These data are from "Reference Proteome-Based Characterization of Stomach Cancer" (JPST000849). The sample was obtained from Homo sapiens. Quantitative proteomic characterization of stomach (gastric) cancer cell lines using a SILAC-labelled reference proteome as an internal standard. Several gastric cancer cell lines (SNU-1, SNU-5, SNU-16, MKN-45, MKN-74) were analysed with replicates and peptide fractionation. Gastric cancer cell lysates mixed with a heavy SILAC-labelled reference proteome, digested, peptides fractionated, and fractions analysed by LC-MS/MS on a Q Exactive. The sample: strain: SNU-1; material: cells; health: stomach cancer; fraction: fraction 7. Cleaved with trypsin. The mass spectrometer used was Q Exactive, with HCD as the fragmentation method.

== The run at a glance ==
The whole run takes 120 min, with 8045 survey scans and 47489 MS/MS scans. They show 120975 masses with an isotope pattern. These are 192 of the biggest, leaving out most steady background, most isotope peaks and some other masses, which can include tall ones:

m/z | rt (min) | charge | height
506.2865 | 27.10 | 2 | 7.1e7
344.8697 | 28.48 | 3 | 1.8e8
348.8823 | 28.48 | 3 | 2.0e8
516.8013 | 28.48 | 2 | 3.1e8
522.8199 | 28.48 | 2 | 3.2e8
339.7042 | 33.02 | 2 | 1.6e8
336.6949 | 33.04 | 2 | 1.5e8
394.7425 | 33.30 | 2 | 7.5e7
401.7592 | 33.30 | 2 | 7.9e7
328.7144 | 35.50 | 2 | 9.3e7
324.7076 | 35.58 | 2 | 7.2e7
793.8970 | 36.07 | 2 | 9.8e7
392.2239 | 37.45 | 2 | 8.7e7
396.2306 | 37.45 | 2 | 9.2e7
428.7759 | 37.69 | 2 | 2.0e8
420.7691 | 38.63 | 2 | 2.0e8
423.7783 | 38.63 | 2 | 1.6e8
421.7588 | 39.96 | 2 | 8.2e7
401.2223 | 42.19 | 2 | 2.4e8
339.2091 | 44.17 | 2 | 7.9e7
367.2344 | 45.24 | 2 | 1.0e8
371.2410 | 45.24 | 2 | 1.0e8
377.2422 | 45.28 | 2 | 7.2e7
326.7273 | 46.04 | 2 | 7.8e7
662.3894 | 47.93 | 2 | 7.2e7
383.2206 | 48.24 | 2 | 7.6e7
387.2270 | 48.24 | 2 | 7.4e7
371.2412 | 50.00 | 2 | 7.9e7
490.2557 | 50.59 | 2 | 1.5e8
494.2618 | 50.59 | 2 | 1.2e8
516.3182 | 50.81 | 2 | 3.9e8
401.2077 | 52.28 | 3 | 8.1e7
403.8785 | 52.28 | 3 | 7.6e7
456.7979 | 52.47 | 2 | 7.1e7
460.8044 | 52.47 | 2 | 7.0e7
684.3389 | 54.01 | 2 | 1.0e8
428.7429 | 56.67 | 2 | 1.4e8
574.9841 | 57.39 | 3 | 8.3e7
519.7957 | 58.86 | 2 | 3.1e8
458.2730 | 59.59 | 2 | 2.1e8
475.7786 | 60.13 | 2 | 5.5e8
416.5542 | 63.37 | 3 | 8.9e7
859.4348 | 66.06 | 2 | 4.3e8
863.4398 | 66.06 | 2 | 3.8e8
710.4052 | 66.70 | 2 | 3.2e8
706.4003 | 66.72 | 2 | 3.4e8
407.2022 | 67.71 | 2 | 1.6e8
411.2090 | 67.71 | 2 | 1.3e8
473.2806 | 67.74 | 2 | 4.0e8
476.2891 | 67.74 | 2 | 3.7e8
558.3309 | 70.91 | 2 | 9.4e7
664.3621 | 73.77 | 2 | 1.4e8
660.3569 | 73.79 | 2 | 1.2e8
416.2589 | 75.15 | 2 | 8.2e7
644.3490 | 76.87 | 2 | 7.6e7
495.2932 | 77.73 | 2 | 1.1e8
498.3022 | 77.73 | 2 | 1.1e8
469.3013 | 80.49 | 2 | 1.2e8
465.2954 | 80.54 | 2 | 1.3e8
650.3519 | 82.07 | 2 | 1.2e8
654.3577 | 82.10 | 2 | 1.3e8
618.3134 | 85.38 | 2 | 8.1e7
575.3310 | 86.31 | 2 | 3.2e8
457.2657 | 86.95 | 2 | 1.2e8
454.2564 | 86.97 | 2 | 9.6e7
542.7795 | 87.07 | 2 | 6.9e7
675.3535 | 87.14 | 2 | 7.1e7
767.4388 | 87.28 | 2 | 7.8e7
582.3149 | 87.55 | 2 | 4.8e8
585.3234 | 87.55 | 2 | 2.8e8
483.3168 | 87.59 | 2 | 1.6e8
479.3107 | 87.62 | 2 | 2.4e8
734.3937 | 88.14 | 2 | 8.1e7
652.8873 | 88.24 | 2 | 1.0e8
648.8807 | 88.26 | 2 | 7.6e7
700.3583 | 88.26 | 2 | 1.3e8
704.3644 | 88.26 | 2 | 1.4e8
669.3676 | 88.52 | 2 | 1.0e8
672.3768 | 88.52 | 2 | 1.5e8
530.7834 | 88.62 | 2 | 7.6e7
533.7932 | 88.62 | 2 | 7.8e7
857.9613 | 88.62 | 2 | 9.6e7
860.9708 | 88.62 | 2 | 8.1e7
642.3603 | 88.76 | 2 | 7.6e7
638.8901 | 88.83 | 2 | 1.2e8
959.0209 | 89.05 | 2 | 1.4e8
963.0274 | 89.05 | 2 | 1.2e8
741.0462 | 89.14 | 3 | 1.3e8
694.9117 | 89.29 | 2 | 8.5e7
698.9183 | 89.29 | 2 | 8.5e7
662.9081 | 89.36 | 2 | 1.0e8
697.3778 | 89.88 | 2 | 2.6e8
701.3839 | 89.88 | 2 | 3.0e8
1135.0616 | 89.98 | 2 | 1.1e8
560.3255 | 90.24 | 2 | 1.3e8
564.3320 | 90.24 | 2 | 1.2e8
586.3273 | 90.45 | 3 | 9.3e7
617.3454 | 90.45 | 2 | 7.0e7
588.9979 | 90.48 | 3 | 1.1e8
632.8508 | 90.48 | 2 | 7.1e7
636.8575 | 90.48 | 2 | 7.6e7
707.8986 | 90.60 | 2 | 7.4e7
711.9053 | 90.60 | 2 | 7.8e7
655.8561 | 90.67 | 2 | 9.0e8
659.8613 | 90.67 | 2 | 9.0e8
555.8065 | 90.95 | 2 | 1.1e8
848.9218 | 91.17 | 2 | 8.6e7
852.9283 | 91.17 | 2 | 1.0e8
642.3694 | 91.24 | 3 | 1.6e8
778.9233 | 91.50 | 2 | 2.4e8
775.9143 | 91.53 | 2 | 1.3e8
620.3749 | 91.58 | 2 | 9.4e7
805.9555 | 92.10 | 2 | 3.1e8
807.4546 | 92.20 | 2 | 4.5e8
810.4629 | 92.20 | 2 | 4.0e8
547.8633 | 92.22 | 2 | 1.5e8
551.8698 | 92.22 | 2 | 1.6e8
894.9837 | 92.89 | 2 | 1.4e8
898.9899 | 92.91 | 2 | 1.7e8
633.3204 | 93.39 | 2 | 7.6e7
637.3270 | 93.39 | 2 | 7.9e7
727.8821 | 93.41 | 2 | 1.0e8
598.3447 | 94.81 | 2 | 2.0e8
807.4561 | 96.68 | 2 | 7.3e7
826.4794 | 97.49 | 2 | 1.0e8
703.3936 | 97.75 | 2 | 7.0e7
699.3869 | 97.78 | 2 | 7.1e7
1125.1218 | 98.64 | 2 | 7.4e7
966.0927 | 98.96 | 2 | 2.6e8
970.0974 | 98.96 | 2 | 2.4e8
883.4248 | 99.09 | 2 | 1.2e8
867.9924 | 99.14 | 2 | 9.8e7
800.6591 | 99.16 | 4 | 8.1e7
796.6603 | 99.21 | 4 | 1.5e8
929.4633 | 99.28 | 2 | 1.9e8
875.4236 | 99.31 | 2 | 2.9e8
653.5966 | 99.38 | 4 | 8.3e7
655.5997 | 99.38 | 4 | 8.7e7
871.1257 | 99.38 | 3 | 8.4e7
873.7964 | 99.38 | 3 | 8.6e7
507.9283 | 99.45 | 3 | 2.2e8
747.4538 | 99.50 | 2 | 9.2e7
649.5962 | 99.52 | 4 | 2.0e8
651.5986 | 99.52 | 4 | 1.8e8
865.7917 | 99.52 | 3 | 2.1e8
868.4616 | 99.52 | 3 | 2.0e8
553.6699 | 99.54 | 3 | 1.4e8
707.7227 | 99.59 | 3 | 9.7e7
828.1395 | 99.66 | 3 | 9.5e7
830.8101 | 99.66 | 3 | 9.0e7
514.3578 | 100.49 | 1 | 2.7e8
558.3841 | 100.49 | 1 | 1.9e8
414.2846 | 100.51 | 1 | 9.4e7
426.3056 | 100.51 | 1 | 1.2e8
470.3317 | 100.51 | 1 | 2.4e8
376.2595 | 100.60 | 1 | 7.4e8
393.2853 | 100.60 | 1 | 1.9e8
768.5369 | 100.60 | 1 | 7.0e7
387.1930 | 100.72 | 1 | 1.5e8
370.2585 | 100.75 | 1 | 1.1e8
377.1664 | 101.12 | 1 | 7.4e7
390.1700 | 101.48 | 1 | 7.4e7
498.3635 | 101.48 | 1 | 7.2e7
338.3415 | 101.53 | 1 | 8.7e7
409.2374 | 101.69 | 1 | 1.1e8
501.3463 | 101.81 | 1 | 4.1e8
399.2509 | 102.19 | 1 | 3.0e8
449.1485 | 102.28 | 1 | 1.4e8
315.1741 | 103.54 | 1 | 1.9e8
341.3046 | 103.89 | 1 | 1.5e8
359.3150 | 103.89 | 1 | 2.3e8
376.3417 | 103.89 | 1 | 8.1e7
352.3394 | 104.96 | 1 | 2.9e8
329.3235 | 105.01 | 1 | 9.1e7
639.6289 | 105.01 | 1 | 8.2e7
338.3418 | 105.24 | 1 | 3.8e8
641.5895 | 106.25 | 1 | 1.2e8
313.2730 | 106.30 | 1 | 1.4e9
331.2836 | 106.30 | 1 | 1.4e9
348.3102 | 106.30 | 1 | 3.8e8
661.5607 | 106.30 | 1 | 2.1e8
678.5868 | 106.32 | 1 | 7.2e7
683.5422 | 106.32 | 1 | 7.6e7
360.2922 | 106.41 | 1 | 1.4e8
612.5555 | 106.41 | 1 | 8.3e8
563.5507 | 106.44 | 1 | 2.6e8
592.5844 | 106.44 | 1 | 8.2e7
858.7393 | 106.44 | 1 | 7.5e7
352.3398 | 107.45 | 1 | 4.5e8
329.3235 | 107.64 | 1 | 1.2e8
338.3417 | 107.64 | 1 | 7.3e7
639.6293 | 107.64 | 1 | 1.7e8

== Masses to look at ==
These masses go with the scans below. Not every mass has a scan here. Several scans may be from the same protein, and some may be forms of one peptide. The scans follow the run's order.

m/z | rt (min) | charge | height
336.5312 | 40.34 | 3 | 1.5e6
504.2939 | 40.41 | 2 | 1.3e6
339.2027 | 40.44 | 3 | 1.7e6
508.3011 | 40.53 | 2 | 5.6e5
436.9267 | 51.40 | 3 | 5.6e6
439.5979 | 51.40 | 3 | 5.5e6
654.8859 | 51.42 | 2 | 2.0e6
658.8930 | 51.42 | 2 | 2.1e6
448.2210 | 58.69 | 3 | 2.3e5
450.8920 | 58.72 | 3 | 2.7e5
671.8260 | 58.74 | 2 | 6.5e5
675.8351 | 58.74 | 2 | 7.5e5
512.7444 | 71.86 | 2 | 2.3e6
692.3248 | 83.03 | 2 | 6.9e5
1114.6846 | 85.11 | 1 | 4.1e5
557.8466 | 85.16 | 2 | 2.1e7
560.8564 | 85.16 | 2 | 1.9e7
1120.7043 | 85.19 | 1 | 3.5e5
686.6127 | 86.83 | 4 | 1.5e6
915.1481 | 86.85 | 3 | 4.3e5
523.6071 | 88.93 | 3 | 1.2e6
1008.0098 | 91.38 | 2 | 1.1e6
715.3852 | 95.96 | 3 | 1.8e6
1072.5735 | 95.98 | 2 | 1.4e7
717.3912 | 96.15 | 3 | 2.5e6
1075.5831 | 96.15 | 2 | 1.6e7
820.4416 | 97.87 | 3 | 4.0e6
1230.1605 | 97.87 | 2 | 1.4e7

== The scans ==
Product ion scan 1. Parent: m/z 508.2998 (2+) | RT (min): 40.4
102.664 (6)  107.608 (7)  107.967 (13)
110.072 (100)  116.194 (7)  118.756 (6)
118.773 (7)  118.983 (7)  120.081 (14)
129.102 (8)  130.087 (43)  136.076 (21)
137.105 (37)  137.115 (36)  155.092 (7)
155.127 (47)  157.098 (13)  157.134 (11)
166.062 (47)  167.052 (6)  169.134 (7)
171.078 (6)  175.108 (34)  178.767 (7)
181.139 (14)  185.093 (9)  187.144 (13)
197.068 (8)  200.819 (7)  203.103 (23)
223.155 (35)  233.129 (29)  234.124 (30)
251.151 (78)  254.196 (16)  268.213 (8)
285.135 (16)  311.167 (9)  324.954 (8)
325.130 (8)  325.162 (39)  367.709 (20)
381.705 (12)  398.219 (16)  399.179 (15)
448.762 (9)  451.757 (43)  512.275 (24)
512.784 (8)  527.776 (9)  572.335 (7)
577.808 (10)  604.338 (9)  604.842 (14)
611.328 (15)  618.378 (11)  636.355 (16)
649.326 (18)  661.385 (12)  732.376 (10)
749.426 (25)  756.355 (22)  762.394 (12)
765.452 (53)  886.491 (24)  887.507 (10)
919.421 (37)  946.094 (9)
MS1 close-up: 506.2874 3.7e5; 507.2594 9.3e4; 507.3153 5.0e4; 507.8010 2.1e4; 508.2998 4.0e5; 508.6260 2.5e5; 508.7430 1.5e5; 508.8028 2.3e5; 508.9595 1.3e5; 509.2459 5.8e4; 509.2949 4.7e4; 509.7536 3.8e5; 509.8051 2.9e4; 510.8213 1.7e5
Peptide call: LHFHNLVK(+8.01) (prob. 99%)
Source protein: Nucleolar protein 56 (NOP56, O00567)
Labelled peaks: 110.072 immonium H | 120.081 immonium F | 137.115 y1-H2O | 155.127 y1 | 223.155 a2 | 251.151 b2 | 254.196 y2 | 325.162 b5(2+) | 381.705 b6(2+) | 398.219 b3 | 399.179 FHN internal | 451.757 y7(2+) | 618.378 y5 | 649.326 b5 | 762.394 b6 | 765.452 y6

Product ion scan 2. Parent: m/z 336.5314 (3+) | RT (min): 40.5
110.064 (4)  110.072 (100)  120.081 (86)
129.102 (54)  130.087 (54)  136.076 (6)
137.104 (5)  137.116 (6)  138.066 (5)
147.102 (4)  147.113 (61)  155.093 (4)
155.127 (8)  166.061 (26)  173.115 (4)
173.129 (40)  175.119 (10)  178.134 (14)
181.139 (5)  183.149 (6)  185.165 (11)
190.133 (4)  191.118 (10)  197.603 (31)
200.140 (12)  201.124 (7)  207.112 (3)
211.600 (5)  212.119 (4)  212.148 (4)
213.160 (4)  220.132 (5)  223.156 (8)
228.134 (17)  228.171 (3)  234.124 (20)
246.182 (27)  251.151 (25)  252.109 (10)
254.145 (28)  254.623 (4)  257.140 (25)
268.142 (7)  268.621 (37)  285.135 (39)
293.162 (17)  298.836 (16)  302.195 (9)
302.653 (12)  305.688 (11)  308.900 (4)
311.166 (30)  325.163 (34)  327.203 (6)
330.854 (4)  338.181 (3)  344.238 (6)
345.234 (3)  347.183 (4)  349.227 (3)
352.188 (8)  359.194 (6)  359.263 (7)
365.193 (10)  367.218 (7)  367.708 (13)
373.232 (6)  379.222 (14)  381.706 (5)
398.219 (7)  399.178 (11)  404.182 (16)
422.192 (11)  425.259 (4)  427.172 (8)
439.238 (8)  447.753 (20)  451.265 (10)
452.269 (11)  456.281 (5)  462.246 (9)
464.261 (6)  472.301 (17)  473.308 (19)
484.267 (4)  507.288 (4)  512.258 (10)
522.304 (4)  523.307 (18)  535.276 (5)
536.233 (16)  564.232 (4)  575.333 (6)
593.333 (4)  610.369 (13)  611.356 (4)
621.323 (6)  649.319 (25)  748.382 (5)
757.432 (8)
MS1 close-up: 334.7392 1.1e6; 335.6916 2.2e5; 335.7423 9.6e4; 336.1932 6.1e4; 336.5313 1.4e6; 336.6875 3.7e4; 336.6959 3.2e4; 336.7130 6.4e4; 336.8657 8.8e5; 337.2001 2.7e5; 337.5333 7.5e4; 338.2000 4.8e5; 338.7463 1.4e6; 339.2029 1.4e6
Against scan 1, this peptide measures about 8.01 Da lighter. The peaks in common include that scan's b2, b3, b5, b5(2+) and b6(2+). Moved by the same mass, divided by the ion's charge: that scan's y1 to 147.113, y2 to 246.182, y5 to 610.369, y6 to 757.432, y7(2+) to 447.753.
Peptide call: LHFHNLVK (prob. 99%)
Source protein: Nucleolar protein 56 (NOP56, O00567)
Labelled peaks: 110.072 immonium H | 120.081 immonium F | 129.102 y1-H2O | 130.087 y1-NH3 | 147.113 y1 | 185.165 LV-CO internal | 200.140 NL-CO internal | 213.160 LV internal | 223.156 a2 | 228.134 NL internal | 228.171 y2-H2O | 246.182 y2 | 251.151 b2 | 252.109 HN internal | 257.140 HF-CO internal | 268.142 b4(2+) | 285.135 HF internal | 298.836 y7(3+) | 305.688 y5(2+) | 325.163 b5(2+) | 327.203 NLV internal | 330.854 parent-NH3(3+) | 359.263 y3 | 365.193 HNL internal | 379.222 y6(2+) | 381.706 b6(2+) | 398.219 b3 | 399.178 FHN internal | 422.192 HFH internal | 439.238 y7-NH3(2+) | 447.753 y7(2+) | 456.281 y4-NH3 | 464.261 HNLV internal | 473.308 y4 | 512.258 FHNL internal | 535.276 b4 | 536.233 HFHN internal | 610.369 y5 | 621.323 a5 | 649.319 b5 | 757.432 y6

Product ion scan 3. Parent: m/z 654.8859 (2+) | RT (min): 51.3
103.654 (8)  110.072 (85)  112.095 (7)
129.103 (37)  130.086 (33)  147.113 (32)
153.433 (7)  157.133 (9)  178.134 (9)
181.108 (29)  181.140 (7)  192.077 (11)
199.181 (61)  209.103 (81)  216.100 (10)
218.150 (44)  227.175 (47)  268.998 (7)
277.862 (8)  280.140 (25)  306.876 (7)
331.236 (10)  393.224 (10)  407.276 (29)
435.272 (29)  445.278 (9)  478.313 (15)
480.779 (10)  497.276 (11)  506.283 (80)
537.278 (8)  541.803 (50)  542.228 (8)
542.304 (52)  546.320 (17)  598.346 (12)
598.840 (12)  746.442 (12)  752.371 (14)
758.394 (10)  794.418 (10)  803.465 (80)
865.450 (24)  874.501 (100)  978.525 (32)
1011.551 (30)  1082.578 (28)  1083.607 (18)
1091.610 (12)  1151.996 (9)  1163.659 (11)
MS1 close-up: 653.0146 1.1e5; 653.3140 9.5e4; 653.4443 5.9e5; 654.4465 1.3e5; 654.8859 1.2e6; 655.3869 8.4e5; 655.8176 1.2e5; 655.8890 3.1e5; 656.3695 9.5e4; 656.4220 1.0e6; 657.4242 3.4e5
Peptide call: LIAHAGSLTNLAK (prob. 99%)
Source protein: Nucleolar protein 56 (NOP56, O00567)
Labelled peaks: 110.072 immonium H | 129.103 y1-H2O | 130.086 y1-NH3 | 147.113 y1 | 181.108 AH-CO internal | 199.181 a2 | 209.103 AH internal | 218.150 y2 | 227.175 b2 | 280.140 AHA internal | 331.236 y3 | 393.224 y8-H2O(2+) | 407.276 a4 | 435.272 b4 | 445.278 y4 | 497.276 y10-H2O(2+) | 506.283 y10(2+) | 541.803 y11(2+) | 542.304 y11(2+) isotope | 546.320 y5 | 598.346 y12(2+) | 746.442 y7 | 803.465 y8 | 874.501 y9 | 978.525 b10 | 1011.551 y10 | 1091.610 b11

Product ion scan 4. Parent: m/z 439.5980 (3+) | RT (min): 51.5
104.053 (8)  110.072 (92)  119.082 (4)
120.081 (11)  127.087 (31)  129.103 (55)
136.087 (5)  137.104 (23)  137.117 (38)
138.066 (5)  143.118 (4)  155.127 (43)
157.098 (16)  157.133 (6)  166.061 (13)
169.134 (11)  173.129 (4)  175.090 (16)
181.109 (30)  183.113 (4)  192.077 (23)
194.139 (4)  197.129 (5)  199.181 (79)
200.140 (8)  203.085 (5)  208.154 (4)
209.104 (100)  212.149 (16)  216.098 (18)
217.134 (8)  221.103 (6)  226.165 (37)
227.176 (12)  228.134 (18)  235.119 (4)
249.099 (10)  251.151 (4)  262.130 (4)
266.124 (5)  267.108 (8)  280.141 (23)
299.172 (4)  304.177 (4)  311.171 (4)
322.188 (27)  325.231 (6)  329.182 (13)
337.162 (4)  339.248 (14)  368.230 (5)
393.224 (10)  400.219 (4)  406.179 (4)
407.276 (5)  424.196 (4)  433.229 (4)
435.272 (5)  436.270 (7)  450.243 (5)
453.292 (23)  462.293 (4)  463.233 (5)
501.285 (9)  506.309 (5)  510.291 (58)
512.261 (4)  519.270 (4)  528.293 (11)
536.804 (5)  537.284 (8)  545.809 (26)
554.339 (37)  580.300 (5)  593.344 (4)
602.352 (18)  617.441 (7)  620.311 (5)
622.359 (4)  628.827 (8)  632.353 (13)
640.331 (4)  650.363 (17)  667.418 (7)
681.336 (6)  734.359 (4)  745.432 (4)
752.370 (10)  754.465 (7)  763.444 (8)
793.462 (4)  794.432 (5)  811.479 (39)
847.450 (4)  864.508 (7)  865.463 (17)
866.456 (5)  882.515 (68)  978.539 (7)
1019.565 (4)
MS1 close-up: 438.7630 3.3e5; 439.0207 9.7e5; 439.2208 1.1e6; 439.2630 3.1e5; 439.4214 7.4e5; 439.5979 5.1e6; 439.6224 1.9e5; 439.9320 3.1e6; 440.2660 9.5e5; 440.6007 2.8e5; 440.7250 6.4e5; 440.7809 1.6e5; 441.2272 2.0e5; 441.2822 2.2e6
Compared with scan 3, the neutral mass is about 8.01 Da heavier. The peaks in common include scan 3's b2, b4 and b10. Shifted by that mass: scan 3's y1 to 155.127, y2 to 226.165, y3 to 339.248, y4 to 453.292, y5 to 554.339.
Peptide call: LIAHAGSLTNLAK(+8.01) (prob. 99%)
Source protein: Nucleolar protein 56 (NOP56, O00567)
Labelled peaks: 110.072 immonium H | 137.117 y1-H2O | 155.127 y1 | 181.109 AH-CO internal | 199.181 a2 | 200.140 NL-CO internal | 208.154 y2-H2O | 209.104 AH internal | 216.098 TN internal | 226.165 y2 | 227.176 b2 | 228.134 NL internal | 266.124 HAG internal | 280.141 AHA internal | 299.172 NLA internal | 311.171 LTN-H2O internal | 322.188 IAH internal | 329.182 LTN internal | 337.162 AHAG internal | 339.248 y3 | 393.224 IAHA internal | 400.219 TNLA internal | 407.276 a4 | 435.272 b4 | 436.270 y4-NH3 | 453.292 y4 | 501.285 y10-H2O(2+) | 506.309 b5 | 510.291 y10(2+) | 536.804 y11-H2O(2+) | 545.809 y11(2+) | 554.339 y5 | 593.344 y12-H2O(2+) | 602.352 y12(2+) | 632.353 b7-H2O | 650.363 b7 | 667.418 y6 | 745.432 b8-H2O | 763.444 b8 | 793.462 y8-H2O | 811.479 y8 | 882.515 y9 | 978.539 b10 | 1019.565 y10

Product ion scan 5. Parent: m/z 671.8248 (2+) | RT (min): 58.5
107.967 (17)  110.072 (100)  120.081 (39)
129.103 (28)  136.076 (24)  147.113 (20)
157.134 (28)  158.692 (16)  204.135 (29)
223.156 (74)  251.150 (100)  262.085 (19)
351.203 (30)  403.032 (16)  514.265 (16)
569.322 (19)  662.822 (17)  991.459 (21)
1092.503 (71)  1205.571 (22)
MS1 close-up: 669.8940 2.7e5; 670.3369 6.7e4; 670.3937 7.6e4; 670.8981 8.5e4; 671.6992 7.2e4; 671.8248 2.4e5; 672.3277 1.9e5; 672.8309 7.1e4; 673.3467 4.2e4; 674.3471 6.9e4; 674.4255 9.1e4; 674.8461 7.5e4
Peptide call: HLTSMATSYFGK (prob. 99%)
Source protein: Golgi apparatus membrane protein TVP23 homolog B (TVP23B, Q9NYZ1) (or a close relative)
Labelled peaks: 110.072 immonium H | 120.081 immonium F | 129.103 y1-H2O | 136.076 immonium Y | 147.113 y1 | 204.135 y2 | 223.156 a2 | 251.150 b2 | 351.203 y3 | 514.265 y4 | 662.822 parent-H2O(2+) | 991.459 y9 | 1092.503 y10 | 1205.571 y11

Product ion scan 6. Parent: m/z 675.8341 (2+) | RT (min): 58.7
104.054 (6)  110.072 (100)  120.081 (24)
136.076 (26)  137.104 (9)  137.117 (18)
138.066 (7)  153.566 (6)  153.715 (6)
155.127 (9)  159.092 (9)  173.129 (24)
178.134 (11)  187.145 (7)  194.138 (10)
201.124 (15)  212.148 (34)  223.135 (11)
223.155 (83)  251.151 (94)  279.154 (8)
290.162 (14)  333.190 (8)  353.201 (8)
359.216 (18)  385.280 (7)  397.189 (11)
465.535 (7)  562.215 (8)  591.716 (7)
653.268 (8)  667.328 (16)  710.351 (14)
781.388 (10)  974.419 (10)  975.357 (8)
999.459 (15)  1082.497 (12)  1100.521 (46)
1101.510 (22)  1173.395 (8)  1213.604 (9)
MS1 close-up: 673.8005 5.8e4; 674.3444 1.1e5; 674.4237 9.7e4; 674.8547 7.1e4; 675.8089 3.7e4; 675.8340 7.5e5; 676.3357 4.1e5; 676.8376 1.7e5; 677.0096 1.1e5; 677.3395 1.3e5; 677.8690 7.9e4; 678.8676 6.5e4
Compared with scan 5, this peptide measures about 8.02 Da heavier. The peaks in common include that scan's b2. Moved by the same mass: that scan's y1 to 155.127, y2 to 212.148, y3 to 359.216, y9 to 999.459, y10 to 1100.521.
Peptide call: HLTSMATSYFGK(+8.01) (prob. 99%)
Source protein: Golgi apparatus membrane protein TVP23 homolog B (TVP23B, Q9NYZ1) (or a close relative)
Labelled peaks: 104.054 immonium M | 110.072 immonium H | 120.081 immonium F | 136.076 immonium Y | 137.117 y1-H2O | 155.127 y1 | 194.138 y2-H2O | 212.148 y2 | 223.155 a2 | 251.151 b2 | 359.216 y3 | 667.328 parent-NH3(2+) | 710.351 y6 | 781.388 y7 | 999.459 y9 | 1082.497 y10-H2O | 1100.521 y10 | 1213.604 y11

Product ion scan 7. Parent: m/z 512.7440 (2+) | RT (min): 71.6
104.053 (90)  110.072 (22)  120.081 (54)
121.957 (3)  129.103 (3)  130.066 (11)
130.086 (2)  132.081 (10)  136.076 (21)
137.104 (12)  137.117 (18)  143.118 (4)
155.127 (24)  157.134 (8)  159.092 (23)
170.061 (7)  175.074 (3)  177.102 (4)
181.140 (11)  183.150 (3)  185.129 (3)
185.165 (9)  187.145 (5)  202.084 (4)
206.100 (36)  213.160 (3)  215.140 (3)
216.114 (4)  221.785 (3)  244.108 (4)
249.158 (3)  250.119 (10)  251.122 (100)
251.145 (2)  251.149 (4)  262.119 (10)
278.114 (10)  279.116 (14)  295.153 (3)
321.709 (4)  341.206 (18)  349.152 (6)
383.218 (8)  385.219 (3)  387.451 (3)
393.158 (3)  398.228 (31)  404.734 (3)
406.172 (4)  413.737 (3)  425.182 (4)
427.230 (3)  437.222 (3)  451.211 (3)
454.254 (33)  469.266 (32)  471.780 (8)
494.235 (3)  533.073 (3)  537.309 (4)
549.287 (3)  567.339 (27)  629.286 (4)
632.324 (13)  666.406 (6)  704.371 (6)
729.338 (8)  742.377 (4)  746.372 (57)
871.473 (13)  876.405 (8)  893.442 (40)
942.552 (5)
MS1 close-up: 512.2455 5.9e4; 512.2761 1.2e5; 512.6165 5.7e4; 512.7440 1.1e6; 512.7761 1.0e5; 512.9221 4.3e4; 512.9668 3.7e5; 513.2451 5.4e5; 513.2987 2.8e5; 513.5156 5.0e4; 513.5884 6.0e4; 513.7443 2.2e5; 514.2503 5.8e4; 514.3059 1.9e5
Peptide call: MFNYAGWK(+8.01) (prob. 99%)
Source protein: Ceramide synthase 2 (CERS2, Q96G23)
Labelled peaks: 104.053 immonium M | 120.081 immonium F | 136.076 immonium Y | 137.117 y1-H2O | 155.127 y1 | 159.092 immonium W | 216.114 GW-CO internal | 244.108 GW internal | 250.119 NY-CO internal | 251.122 a2 | 262.119 FN internal | 278.114 NY internal | 279.116 b2 | 341.206 y2 | 349.152 NYA internal | 393.158 b3 | 398.228 y3 | 406.172 NYAG internal | 425.182 FNY internal | 469.266 y4 | 632.324 y5 | 729.338 y6-NH3 | 746.372 y6 | 876.405 y7-NH3 | 893.442 y7

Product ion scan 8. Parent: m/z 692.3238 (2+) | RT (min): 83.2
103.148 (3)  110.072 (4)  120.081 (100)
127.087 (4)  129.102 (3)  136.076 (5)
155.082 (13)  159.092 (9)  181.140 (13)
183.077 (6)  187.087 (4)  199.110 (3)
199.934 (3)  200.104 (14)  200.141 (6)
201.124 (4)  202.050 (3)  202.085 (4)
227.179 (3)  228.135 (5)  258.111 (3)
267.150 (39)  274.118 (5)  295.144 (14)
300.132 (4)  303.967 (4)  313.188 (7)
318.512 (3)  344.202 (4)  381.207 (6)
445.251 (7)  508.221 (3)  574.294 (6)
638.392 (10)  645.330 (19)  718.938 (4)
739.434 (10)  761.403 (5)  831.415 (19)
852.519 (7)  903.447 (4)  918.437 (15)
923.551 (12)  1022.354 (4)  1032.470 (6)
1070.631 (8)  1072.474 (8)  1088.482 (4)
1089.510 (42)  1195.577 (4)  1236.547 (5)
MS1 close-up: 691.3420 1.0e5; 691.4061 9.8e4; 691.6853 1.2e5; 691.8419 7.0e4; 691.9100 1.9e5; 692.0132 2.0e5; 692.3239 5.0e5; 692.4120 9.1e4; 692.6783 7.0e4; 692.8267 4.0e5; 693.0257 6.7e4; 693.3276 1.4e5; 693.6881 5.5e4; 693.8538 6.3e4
Peptide call: FFGNSWAETYR(+6.02) (prob. 99%)
Source protein: Aflatoxin B1 aldehyde reductase member 2 (AKR7A2, O43488)
Labelled peaks: 120.081 immonium F | 136.076 immonium Y | 159.092 immonium W | 181.140 y1 | 202.085 NS internal | 267.150 a2 | 274.118 SW internal | 295.144 b2 | 344.202 y2 | 445.251 y3 | 574.294 y4 | 645.330 y5 | 831.415 y6 | 918.437 y7 | 1072.474 y9-NH3 | 1089.510 y9

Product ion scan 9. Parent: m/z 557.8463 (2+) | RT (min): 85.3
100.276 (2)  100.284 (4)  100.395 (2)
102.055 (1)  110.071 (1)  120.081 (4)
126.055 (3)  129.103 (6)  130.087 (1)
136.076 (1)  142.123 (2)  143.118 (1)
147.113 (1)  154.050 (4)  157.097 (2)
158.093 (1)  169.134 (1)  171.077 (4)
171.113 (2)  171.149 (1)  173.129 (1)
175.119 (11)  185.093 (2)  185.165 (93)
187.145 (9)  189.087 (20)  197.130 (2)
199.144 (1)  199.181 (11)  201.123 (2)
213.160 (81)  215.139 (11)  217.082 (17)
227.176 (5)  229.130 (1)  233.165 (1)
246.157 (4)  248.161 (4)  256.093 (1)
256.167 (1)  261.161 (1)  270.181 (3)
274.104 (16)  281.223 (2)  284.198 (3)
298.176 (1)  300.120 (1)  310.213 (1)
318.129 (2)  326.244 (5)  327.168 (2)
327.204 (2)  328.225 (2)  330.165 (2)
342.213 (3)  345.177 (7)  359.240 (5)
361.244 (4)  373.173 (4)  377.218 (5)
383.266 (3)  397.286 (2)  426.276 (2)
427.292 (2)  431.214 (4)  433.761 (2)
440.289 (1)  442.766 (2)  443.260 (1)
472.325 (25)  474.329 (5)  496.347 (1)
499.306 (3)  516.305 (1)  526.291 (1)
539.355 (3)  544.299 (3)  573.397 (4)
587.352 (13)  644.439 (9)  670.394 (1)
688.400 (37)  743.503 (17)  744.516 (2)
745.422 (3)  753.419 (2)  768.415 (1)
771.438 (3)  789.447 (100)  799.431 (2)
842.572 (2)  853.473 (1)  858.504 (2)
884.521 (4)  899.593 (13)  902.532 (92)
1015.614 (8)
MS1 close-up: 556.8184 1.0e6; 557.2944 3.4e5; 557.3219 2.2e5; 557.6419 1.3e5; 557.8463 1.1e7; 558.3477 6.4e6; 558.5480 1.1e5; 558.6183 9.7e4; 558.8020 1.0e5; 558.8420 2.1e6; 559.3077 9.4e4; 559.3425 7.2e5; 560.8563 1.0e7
Peptide call: VLITTDLLAR (prob. 99%)
Source protein: Eukaryotic initiation factor 4A-I (EIF4A1, P60842) (or a close relative)
Labelled peaks: 158.093 y1-NH3 | 175.119 y1 | 185.165 a2 | 187.145 IT-CO internal | 189.087 TD-CO internal | 197.130 IT-H2O internal | 199.181 LI-CO internal | 213.160 b2 | 215.139 IT internal | 217.082 TD internal | 227.176 LI internal | 229.130 y2-NH3 | 246.157 y2 | 300.120 TTD-H2O internal | 310.213 LIT-H2O internal | 318.129 TTD internal | 326.244 b3 | 328.225 LIT internal | 330.165 TDL internal | 342.213 y3-NH3 | 359.240 y3 | 427.292 b4 | 431.214 ITTD internal | 442.766 y8-H2O(2+) | 443.260 y8-NH3(2+) | 472.325 y4 | 499.306 y9-H2O(2+) | 587.352 y5 | 670.394 y6-H2O | 688.400 y6 | 771.438 y7-H2O | 789.447 y7 | 884.521 y8-H2O | 902.532 y8 | 1015.614 y9

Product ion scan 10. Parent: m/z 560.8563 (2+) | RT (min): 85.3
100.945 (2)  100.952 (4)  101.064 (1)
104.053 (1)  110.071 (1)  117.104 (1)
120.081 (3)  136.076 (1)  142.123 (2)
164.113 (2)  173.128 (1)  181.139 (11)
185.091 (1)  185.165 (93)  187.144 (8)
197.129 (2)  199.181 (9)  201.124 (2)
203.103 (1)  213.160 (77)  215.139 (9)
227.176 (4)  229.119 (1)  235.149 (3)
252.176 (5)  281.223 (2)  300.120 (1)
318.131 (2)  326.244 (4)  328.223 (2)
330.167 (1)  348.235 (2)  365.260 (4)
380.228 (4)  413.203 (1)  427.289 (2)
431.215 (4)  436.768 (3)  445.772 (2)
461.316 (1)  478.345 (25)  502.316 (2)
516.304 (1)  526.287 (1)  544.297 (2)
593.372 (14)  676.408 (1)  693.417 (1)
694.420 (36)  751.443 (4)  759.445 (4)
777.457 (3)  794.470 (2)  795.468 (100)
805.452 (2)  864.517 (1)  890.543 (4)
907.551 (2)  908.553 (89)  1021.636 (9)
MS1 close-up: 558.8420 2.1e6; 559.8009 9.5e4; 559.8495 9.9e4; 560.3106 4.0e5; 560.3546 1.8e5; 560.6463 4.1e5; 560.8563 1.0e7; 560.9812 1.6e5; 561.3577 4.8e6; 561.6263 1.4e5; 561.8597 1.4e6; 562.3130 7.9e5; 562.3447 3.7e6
Against scan 9, the neutral mass is about 6.02 Da heavier. Recurring here: that scan's b2, b3 and b4. Shifted by that mass: scan 9's y1 to 181.139, y2 to 252.176, y3 to 365.260, y4 to 478.345, y5 to 593.372.
Peptide call: VLITTDLLAR(+6.02) (prob. 99%)
Source protein: Eukaryotic initiation factor 4A-I (EIF4A1, P60842) (or a close relative)
Labelled peaks: 164.113 y1-NH3 | 181.139 y1 | 185.091 TT-H2O internal | 185.165 a2 | 187.144 IT-CO internal | 197.129 IT-H2O internal | 199.181 LI-CO internal | 201.124 DL-CO internal | 203.103 TT internal | 213.160 b2 | 215.139 IT internal | 227.176 LI internal | 229.119 DL internal | 235.149 y2-NH3 | 252.176 y2 | 300.120 TTD-H2O internal | 318.131 TTD internal | 326.244 b3 | 328.223 LIT internal | 330.167 TDL internal | 348.235 y3-NH3 | 365.260 y3 | 427.289 b4 | 431.215 ITTD internal | 445.772 y8-H2O(2+) | 461.316 y4-NH3 | 478.345 y4 | 502.316 y9-H2O(2+) | 593.372 y5 | 676.408 y6-H2O | 694.420 y6 | 777.457 y7-H2O | 795.468 y7 | 890.543 y8-H2O | 908.553 y8 | 1021.636 y9

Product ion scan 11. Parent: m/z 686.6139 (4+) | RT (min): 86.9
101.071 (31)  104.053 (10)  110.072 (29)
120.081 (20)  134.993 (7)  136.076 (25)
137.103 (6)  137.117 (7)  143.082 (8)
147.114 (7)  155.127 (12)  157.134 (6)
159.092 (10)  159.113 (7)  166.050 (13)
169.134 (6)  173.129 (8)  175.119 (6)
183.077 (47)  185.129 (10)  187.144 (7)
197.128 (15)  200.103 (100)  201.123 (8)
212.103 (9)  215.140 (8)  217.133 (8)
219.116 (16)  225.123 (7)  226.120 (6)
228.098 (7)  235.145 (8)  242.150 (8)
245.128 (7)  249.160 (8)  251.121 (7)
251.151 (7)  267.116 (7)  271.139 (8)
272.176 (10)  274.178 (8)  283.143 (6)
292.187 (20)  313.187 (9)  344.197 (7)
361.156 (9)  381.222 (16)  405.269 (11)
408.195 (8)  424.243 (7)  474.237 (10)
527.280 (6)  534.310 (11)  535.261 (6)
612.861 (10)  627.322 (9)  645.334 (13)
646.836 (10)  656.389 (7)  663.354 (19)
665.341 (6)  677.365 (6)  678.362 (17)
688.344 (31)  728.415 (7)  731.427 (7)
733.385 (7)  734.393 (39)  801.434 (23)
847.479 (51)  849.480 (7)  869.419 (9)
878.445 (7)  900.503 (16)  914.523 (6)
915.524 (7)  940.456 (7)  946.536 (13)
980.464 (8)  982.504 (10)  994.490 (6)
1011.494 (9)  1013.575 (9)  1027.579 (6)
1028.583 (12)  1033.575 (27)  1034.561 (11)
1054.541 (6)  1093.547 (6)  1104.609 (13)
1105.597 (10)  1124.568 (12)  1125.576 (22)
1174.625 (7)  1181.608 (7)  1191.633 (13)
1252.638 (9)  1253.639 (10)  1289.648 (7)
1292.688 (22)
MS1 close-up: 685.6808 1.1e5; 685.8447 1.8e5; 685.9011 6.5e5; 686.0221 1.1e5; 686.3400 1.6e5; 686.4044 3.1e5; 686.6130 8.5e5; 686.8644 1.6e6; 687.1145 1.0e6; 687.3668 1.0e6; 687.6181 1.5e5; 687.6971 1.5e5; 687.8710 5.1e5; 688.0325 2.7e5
Peptide call: AQIQQFHSQIAAQTSASVLAEELHK(+8.01) (prob. 99%)
Source protein: Kinectin (KTN1, Q86UP2)
Labelled peaks: 101.071 immonium Q | 110.072 immonium H | 120.081 immonium F | 137.117 y1-H2O | 143.082 AA internal | 155.127 y1 | 157.134 IA-CO internal | 183.077 b2-NH3 | 185.129 IA internal | 200.103 b2 | 242.150 QI internal | 251.151 LH internal | 271.139 AAQ internal | 292.187 y2 | 313.187 b3 | 405.269 y3 | 424.243 y7(2+) | 534.310 y4 | 645.334 y5-H2O | 663.354 y5 | 734.393 y6 | 847.479 y7 | 940.456 b8 | 946.536 y8 | 1033.575 y9 | 1104.609 y10 | 1174.625 y11-NH3 | 1181.608 b10 | 1191.633 y11 | 1252.638 b11 | 1253.639 b11 isotope | 1292.688 y12

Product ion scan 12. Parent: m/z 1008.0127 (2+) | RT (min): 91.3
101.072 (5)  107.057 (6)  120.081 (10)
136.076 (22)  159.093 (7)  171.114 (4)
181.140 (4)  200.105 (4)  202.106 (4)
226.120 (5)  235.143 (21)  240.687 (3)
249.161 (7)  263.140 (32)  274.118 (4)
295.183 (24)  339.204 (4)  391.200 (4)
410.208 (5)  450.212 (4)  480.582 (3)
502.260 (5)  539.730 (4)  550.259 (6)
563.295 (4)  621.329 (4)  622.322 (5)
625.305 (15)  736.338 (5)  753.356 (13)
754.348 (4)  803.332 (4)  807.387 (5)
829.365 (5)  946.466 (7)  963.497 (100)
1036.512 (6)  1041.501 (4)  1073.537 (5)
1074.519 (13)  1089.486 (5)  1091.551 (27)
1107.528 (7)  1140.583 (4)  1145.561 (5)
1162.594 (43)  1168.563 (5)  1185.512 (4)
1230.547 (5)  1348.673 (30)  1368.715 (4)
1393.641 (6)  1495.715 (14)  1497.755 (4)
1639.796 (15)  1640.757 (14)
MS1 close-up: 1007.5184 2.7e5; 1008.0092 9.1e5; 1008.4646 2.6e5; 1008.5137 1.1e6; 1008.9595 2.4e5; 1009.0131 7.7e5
Peptide call: VYIGSFWAQPLQNTDNR(+6.02) (prob. 99%)
Source protein: EH domain-containing protein 4 (EHD4, Q9H223)
Labelled peaks: 101.072 immonium Q | 120.081 immonium F | 136.076 immonium Y | 159.093 immonium W | 171.114 IG internal | 181.140 y1 | 200.105 AQ internal | 226.120 QP internal | 235.143 a2 | 263.140 b2 | 295.183 y2 | 339.204 QPL internal | 410.208 y3 | 625.305 y5 | 736.338 y6-NH3 | 753.356 y6 | 946.466 y8-NH3 | 963.497 y8 | 1073.537 y9-H2O | 1091.551 y9 | 1145.561 y10-NH3 | 1162.594 y10 | 1348.673 y11 | 1639.796 y14

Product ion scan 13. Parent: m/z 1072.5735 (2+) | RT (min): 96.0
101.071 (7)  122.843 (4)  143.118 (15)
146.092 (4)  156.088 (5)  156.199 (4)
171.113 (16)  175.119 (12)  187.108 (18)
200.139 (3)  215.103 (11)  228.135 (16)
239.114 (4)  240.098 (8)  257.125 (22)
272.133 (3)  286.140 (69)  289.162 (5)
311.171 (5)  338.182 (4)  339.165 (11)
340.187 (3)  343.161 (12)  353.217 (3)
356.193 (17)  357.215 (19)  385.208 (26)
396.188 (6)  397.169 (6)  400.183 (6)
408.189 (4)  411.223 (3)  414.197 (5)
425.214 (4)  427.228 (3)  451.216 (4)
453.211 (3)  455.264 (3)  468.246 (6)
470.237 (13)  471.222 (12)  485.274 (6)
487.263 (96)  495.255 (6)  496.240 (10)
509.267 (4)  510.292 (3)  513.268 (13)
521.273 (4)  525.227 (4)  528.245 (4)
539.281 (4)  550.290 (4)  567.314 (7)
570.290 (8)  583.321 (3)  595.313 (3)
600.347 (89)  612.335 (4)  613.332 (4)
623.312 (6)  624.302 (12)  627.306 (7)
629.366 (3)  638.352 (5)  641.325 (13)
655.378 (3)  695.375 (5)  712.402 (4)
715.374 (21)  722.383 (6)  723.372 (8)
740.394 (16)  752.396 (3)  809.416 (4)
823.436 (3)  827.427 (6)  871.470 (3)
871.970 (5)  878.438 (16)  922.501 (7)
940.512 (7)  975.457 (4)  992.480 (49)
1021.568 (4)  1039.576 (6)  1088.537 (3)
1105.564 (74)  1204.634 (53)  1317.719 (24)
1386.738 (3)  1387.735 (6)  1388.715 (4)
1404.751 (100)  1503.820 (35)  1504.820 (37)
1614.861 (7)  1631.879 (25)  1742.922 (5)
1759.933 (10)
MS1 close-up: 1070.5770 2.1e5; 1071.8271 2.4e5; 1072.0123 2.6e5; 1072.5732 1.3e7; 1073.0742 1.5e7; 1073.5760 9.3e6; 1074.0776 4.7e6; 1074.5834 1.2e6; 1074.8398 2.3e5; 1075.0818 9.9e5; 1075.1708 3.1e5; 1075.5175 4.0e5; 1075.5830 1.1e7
Peptide call: GIDVQQVSLVINYDLPTNR (prob. 99%)
Source protein: Eukaryotic initiation factor 4A-I (EIF4A1, P60842) (or a close relative)
Labelled peaks: 101.071 immonium Q | 143.118 a2 | 171.113 b2 | 175.119 y1 | 187.108 VS internal | 200.139 VQ-CO internal | 215.103 DV internal | 228.135 VQ internal | 257.125 QQ internal | 272.133 y2-NH3 | 286.140 b3 | 289.162 y2 | 343.161 DVQ internal | 356.193 VQQ internal | 357.215 a4 | 385.208 b4 | 455.264 VQQV internal | 470.237 y4-NH3 | 471.222 DVQQ internal | 485.274 a5 | 487.263 y4 | 495.255 b5-H2O | 496.240 b5-NH3 | 513.268 b5 | 583.321 y5-NH3 | 600.347 y5 | 613.332 a6 | 623.312 b6-H2O | 624.302 b6-NH3 | 641.325 b6 | 712.402 a7 | 715.374 y6 | 722.383 b7-H2O | 723.372 b7-NH3 | 740.394 b7 | 809.416 b8-H2O | 827.427 b8 | 871.470 y15-H2O(2+) | 871.970 y15-H2O(2+) isotope | 878.438 y7 | 922.501 b9-H2O | 940.512 b9 | 975.457 y8-NH3 | 992.480 y8 | 1021.568 b10-H2O | 1039.576 b10 | 1088.537 y9-NH3 | 1105.564 y9 | 1204.634 y10 | 1317.719 y11 | 1386.738 y12-H2O | 1387.735 y12-NH3 | 1404.751 y12 | 1503.820 y13 | 1504.820 y13 isotope | 1614.861 y14-NH3 | 1631.879 y14 | 1742.922 y15-NH3 | 1759.933 y15

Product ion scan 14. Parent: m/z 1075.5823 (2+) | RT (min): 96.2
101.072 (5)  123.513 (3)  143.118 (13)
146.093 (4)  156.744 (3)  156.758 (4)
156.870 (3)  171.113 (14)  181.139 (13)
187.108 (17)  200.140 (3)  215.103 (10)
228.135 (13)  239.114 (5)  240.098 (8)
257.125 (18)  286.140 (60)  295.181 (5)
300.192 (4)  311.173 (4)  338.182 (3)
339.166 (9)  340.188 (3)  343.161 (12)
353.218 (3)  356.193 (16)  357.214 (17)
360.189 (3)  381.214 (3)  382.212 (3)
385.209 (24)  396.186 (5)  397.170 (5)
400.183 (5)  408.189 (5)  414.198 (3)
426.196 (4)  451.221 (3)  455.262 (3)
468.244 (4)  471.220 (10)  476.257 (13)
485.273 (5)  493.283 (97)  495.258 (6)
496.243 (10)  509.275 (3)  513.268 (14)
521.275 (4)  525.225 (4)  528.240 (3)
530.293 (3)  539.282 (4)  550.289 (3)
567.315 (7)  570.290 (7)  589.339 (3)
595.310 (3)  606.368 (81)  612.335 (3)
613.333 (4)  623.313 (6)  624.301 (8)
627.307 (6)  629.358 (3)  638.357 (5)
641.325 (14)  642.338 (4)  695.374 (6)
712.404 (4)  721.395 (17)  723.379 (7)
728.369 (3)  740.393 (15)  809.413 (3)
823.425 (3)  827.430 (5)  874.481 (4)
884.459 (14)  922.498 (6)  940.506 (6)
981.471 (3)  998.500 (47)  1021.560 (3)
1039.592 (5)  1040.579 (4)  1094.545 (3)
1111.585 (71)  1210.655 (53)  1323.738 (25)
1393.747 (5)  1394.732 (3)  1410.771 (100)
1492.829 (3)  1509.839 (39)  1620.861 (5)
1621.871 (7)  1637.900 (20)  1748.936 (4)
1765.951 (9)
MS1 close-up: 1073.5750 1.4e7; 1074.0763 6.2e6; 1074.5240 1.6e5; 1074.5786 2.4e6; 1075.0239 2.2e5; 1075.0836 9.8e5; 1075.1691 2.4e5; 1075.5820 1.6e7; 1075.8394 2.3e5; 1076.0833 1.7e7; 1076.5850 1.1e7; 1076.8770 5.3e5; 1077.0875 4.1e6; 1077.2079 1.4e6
Compared with scan 13, the neutral mass is about 6.02 Da heavier. The peaks in common include scan 13's b2, b3, b4, b5, b6, b7, b8 and b9. Moved by the same mass: that scan's y1 to 181.139, y2 to 295.181, y4 to 493.283, y5 to 606.368, y6 to 721.395.
Peptide call: GIDVQQVSLVINYDLPTNR(+6.02) (prob. 99%)
Source protein: Eukaryotic initiation factor 4A-I (EIF4A1, P60842) (or a close relative)
Labelled peaks: 101.072 immonium Q | 143.118 a2 | 171.113 b2 | 181.139 y1 | 187.108 VS internal | 200.140 VQ-CO internal | 215.103 DV internal | 228.135 VQ internal | 257.125 QQ internal | 286.140 b3 | 295.181 y2 | 300.192 VSL internal | 343.161 DVQ internal | 356.193 VQQ internal | 357.214 a4 | 385.209 b4 | 455.262 VQQV internal | 471.220 DVQQ internal | 476.257 y4-NH3 | 485.273 a5 | 493.283 y4 | 495.258 b5-H2O | 496.243 b5-NH3 | 513.268 b5 | 589.339 y5-NH3 | 606.368 y5 | 613.333 a6 | 623.313 b6-H2O | 624.301 b6-NH3 | 641.325 b6 | 712.404 a7 | 721.395 y6 | 740.393 b7 | 809.413 b8-H2O | 827.430 b8 | 874.481 y15-H2O(2+) | 884.459 y7 | 922.498 b9-H2O | 940.506 b9 | 981.471 y8-NH3 | 998.500 y8 | 1021.560 b10-H2O | 1111.585 y9 | 1210.655 y10 | 1323.738 y11 | 1393.747 y12-NH3 | 1410.771 y12 | 1509.839 y13 | 1620.861 y14-NH3 | 1621.871 y14-NH3 isotope | 1637.900 y14 | 1748.936 y15-NH3 | 1765.951 y15

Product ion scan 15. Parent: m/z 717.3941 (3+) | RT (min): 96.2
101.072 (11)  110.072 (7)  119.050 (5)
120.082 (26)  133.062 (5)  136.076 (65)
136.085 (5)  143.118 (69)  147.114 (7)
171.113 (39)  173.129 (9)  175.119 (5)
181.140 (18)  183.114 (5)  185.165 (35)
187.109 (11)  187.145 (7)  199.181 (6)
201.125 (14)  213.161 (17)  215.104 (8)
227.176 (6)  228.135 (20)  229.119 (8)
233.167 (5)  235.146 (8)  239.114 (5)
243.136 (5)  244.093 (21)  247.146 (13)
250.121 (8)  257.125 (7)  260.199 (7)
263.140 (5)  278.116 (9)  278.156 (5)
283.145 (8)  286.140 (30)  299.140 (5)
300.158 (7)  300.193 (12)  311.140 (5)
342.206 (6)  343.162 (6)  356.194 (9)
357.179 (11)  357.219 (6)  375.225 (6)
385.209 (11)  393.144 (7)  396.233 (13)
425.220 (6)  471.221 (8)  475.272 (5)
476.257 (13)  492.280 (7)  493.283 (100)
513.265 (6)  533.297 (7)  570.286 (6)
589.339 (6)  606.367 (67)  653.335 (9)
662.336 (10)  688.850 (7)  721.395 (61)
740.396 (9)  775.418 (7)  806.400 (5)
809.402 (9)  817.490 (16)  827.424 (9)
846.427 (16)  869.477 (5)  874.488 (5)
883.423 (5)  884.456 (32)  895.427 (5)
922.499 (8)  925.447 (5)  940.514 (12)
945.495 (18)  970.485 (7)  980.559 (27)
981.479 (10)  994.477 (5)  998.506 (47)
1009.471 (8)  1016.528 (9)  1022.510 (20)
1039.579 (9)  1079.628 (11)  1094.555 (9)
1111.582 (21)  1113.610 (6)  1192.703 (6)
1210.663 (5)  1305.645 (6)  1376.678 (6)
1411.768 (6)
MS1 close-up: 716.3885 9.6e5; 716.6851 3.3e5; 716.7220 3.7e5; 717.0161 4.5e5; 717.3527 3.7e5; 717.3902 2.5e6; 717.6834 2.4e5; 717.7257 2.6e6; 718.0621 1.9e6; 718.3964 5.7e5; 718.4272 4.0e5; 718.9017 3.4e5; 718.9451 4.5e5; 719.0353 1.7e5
Same neutral mass as scan 14, at another charge and at about the same time. Recurring here: scan 14's y1, y4, y5, y6, y7, y8, y9 and y10.
Peptide call: GIDVQQVSLVINYDLPTNR(+6.02) (prob. 99%)
Source protein: Eukaryotic initiation factor 4A-I (EIF4A1, P60842) (or a close relative)
Labelled peaks: 101.072 immonium Q | 136.076 immonium Y | 143.118 a2 | 171.113 b2 | 173.129 SL-CO internal | 181.140 y1 | 183.114 SL-H2O internal | 185.165 LV-CO internal | 187.109 VS internal | 201.125 SL internal | 213.161 LV internal | 215.104 DV internal | 228.135 VQ internal | 229.119 ID internal | 247.146 y4(2+) | 250.121 NY-CO internal | 257.125 QQ internal | 278.116 NY internal | 278.156 y2-NH3 | 286.140 b3 | 300.193 VSL internal | 343.162 DVQ internal | 356.194 VQQ internal | 385.209 b4 | 393.144 NYD internal | 396.233 y3 | 471.221 DVQQ internal | 475.272 y4-H2O | 476.257 y4-NH3 | 493.283 y4 | 513.265 b5 | 589.339 y5-NH3 | 606.367 y5 | 721.395 y6 | 740.396 b7 | 827.424 b8 | 884.456 y7 | 922.499 b9-H2O | 940.514 b9 | 981.479 y8-NH3 | 998.506 y8 | 1039.579 b10 | 1094.555 y9-NH3 | 1111.582 y9 | 1210.663 y10 | 1411.768 b13-H2O

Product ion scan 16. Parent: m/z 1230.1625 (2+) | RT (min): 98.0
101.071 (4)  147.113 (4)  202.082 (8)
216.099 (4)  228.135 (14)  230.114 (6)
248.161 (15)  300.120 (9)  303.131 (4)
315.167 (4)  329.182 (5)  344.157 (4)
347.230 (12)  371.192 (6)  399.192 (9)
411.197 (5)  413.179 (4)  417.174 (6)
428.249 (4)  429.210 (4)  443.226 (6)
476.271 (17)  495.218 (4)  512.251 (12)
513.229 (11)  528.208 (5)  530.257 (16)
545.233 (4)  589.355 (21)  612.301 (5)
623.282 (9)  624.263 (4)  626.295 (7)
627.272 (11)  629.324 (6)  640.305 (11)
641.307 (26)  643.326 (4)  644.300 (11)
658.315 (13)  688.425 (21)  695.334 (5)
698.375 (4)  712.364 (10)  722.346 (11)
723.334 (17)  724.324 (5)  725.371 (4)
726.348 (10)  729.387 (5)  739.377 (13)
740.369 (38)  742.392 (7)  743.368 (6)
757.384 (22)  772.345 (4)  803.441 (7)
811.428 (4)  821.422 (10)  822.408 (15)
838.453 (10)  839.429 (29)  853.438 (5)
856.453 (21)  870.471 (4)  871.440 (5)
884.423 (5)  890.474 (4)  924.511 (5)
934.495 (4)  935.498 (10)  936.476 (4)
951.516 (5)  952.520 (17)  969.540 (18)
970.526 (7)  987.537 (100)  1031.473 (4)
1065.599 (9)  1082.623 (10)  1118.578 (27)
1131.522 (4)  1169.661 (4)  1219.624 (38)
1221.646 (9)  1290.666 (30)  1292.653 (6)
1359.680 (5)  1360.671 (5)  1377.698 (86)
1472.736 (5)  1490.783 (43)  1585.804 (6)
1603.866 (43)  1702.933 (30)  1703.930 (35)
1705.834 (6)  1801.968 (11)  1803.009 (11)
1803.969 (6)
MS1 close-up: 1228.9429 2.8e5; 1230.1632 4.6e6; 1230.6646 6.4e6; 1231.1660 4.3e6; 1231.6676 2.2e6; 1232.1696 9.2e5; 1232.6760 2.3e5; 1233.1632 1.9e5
Peptide call: LNSNTQVVLLSATMPSDVLEVTK (prob. 99%)
Source protein: Eukaryotic initiation factor 4A-I (EIF4A1, P60842)
Labelled peaks: 101.071 immonium Q | 147.113 y1 | 202.082 NS internal | 216.099 NT internal | 228.135 b2 | 230.114 TQ internal | 248.161 y2 | 300.120 PSD internal | 303.131 SNT internal | 315.167 b3 | 329.182 TQV internal | 344.157 NTQ internal | 347.230 y3 | 411.197 b4-H2O | 417.174 NSNT internal | 428.249 TQVV internal | 429.210 b4 | 443.226 NTQV internal | 476.271 y4 | 512.251 b5-H2O | 513.229 b5-NH3 | 530.257 b5 | 589.355 y5 | 640.305 b6-H2O | 658.315 b6 | 688.425 y6 | 729.387 a7 | 739.377 b7-H2O | 757.384 b7 | 838.453 b8-H2O | 839.429 b8-NH3 | 856.453 b8 | 890.474 y8 | 951.516 b9-H2O | 952.520 b9-NH3 | 969.540 b9 | 987.537 y9 | 1065.599 b10-NH3 | 1082.623 b10 | 1118.578 y10 | 1169.661 b11 | 1219.624 y11 | 1221.646 parent-NH3(2+) | 1290.666 y12 | 1359.680 y13-H2O | 1360.671 y13-NH3 | 1377.698 y13 | 1490.783 y14 | 1603.866 y15 | 1702.933 y16 | 1703.930 y16 isotope

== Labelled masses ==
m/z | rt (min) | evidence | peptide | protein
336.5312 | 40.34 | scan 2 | LHFHNLVK | NOP56
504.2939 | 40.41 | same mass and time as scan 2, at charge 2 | LHFHNLVK | NOP56
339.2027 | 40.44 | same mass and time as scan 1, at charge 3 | LHFHNLVK(+8.01) | NOP56
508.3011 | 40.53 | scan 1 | LHFHNLVK(+8.01) | NOP56
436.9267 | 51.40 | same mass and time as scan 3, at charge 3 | LIAHAGSLTNLAK | NOP56
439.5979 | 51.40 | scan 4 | LIAHAGSLTNLAK(+8.01) | NOP56
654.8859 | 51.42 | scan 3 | LIAHAGSLTNLAK | NOP56
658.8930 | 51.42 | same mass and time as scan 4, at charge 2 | LIAHAGSLTNLAK(+8.01) | NOP56
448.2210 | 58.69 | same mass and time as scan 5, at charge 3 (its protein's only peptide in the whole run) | HLTSMATSYFGK | TVP23B (or a close relative) (rests on one peptide)
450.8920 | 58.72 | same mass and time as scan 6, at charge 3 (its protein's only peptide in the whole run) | HLTSMATSYFGK(+8.01) | TVP23B (or a close relative) (rests on one peptide)
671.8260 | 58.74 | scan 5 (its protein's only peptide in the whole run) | HLTSMATSYFGK | TVP23B (or a close relative) (rests on one peptide)
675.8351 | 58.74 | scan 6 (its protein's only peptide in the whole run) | HLTSMATSYFGK(+8.01) | TVP23B (or a close relative) (rests on one peptide)
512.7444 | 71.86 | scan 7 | MFNYAGWK(+8.01) | CERS2
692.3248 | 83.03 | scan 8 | FFGNSWAETYR(+6.02) | AKR7A2
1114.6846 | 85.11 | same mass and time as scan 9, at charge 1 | VLITTDLLAR | EIF4A1 (or a close relative)
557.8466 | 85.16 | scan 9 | VLITTDLLAR | EIF4A1 (or a close relative)
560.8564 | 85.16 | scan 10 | VLITTDLLAR(+6.02) | EIF4A1 (or a close relative)
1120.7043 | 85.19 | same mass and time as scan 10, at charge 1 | VLITTDLLAR(+6.02) | EIF4A1 (or a close relative)
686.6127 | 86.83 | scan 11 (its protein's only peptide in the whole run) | AQIQQFHSQIAAQTSASVLAEELHK(+8.01) | KTN1 (rests on one peptide)
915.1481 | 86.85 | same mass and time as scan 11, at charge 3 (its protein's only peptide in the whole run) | AQIQQFHSQIAAQTSASVLAEELHK(+8.01) | KTN1 (rests on one peptide)
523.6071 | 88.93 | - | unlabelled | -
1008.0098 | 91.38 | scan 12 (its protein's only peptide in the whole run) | VYIGSFWAQPLQNTDNR(+6.02) | EHD4 (rests on one peptide)
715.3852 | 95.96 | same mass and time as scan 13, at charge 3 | GIDVQQVSLVINYDLPTNR | EIF4A1 (or a close relative)
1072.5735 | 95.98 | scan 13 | GIDVQQVSLVINYDLPTNR | EIF4A1 (or a close relative)
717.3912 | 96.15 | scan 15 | GIDVQQVSLVINYDLPTNR(+6.02) | EIF4A1 (or a close relative)
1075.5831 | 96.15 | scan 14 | GIDVQQVSLVINYDLPTNR(+6.02) | EIF4A1 (or a close relative)
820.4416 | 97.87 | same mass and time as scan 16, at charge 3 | LNSNTQVVLLSATMPSDVLEVTK | EIF4A1
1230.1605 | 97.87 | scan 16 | LNSNTQVVLLSATMPSDVLEVTK | EIF4A1

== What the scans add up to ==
- Scans 1, 2, 3 and 4: 2 peptides of Nucleolar protein 56 (NOP56, O00567). These scans cover residues 127-134 and 308-320 of its 594 residues.
- Scans 9, 10, 13, 14, 15 and 16: 3 peptides of Eukaryotic initiation factor 4A-I (EIF4A1, P60842). These scans cover residues 203-225 and 325-353 of its 406 residues. 2 of the peptides could also come from a close relative.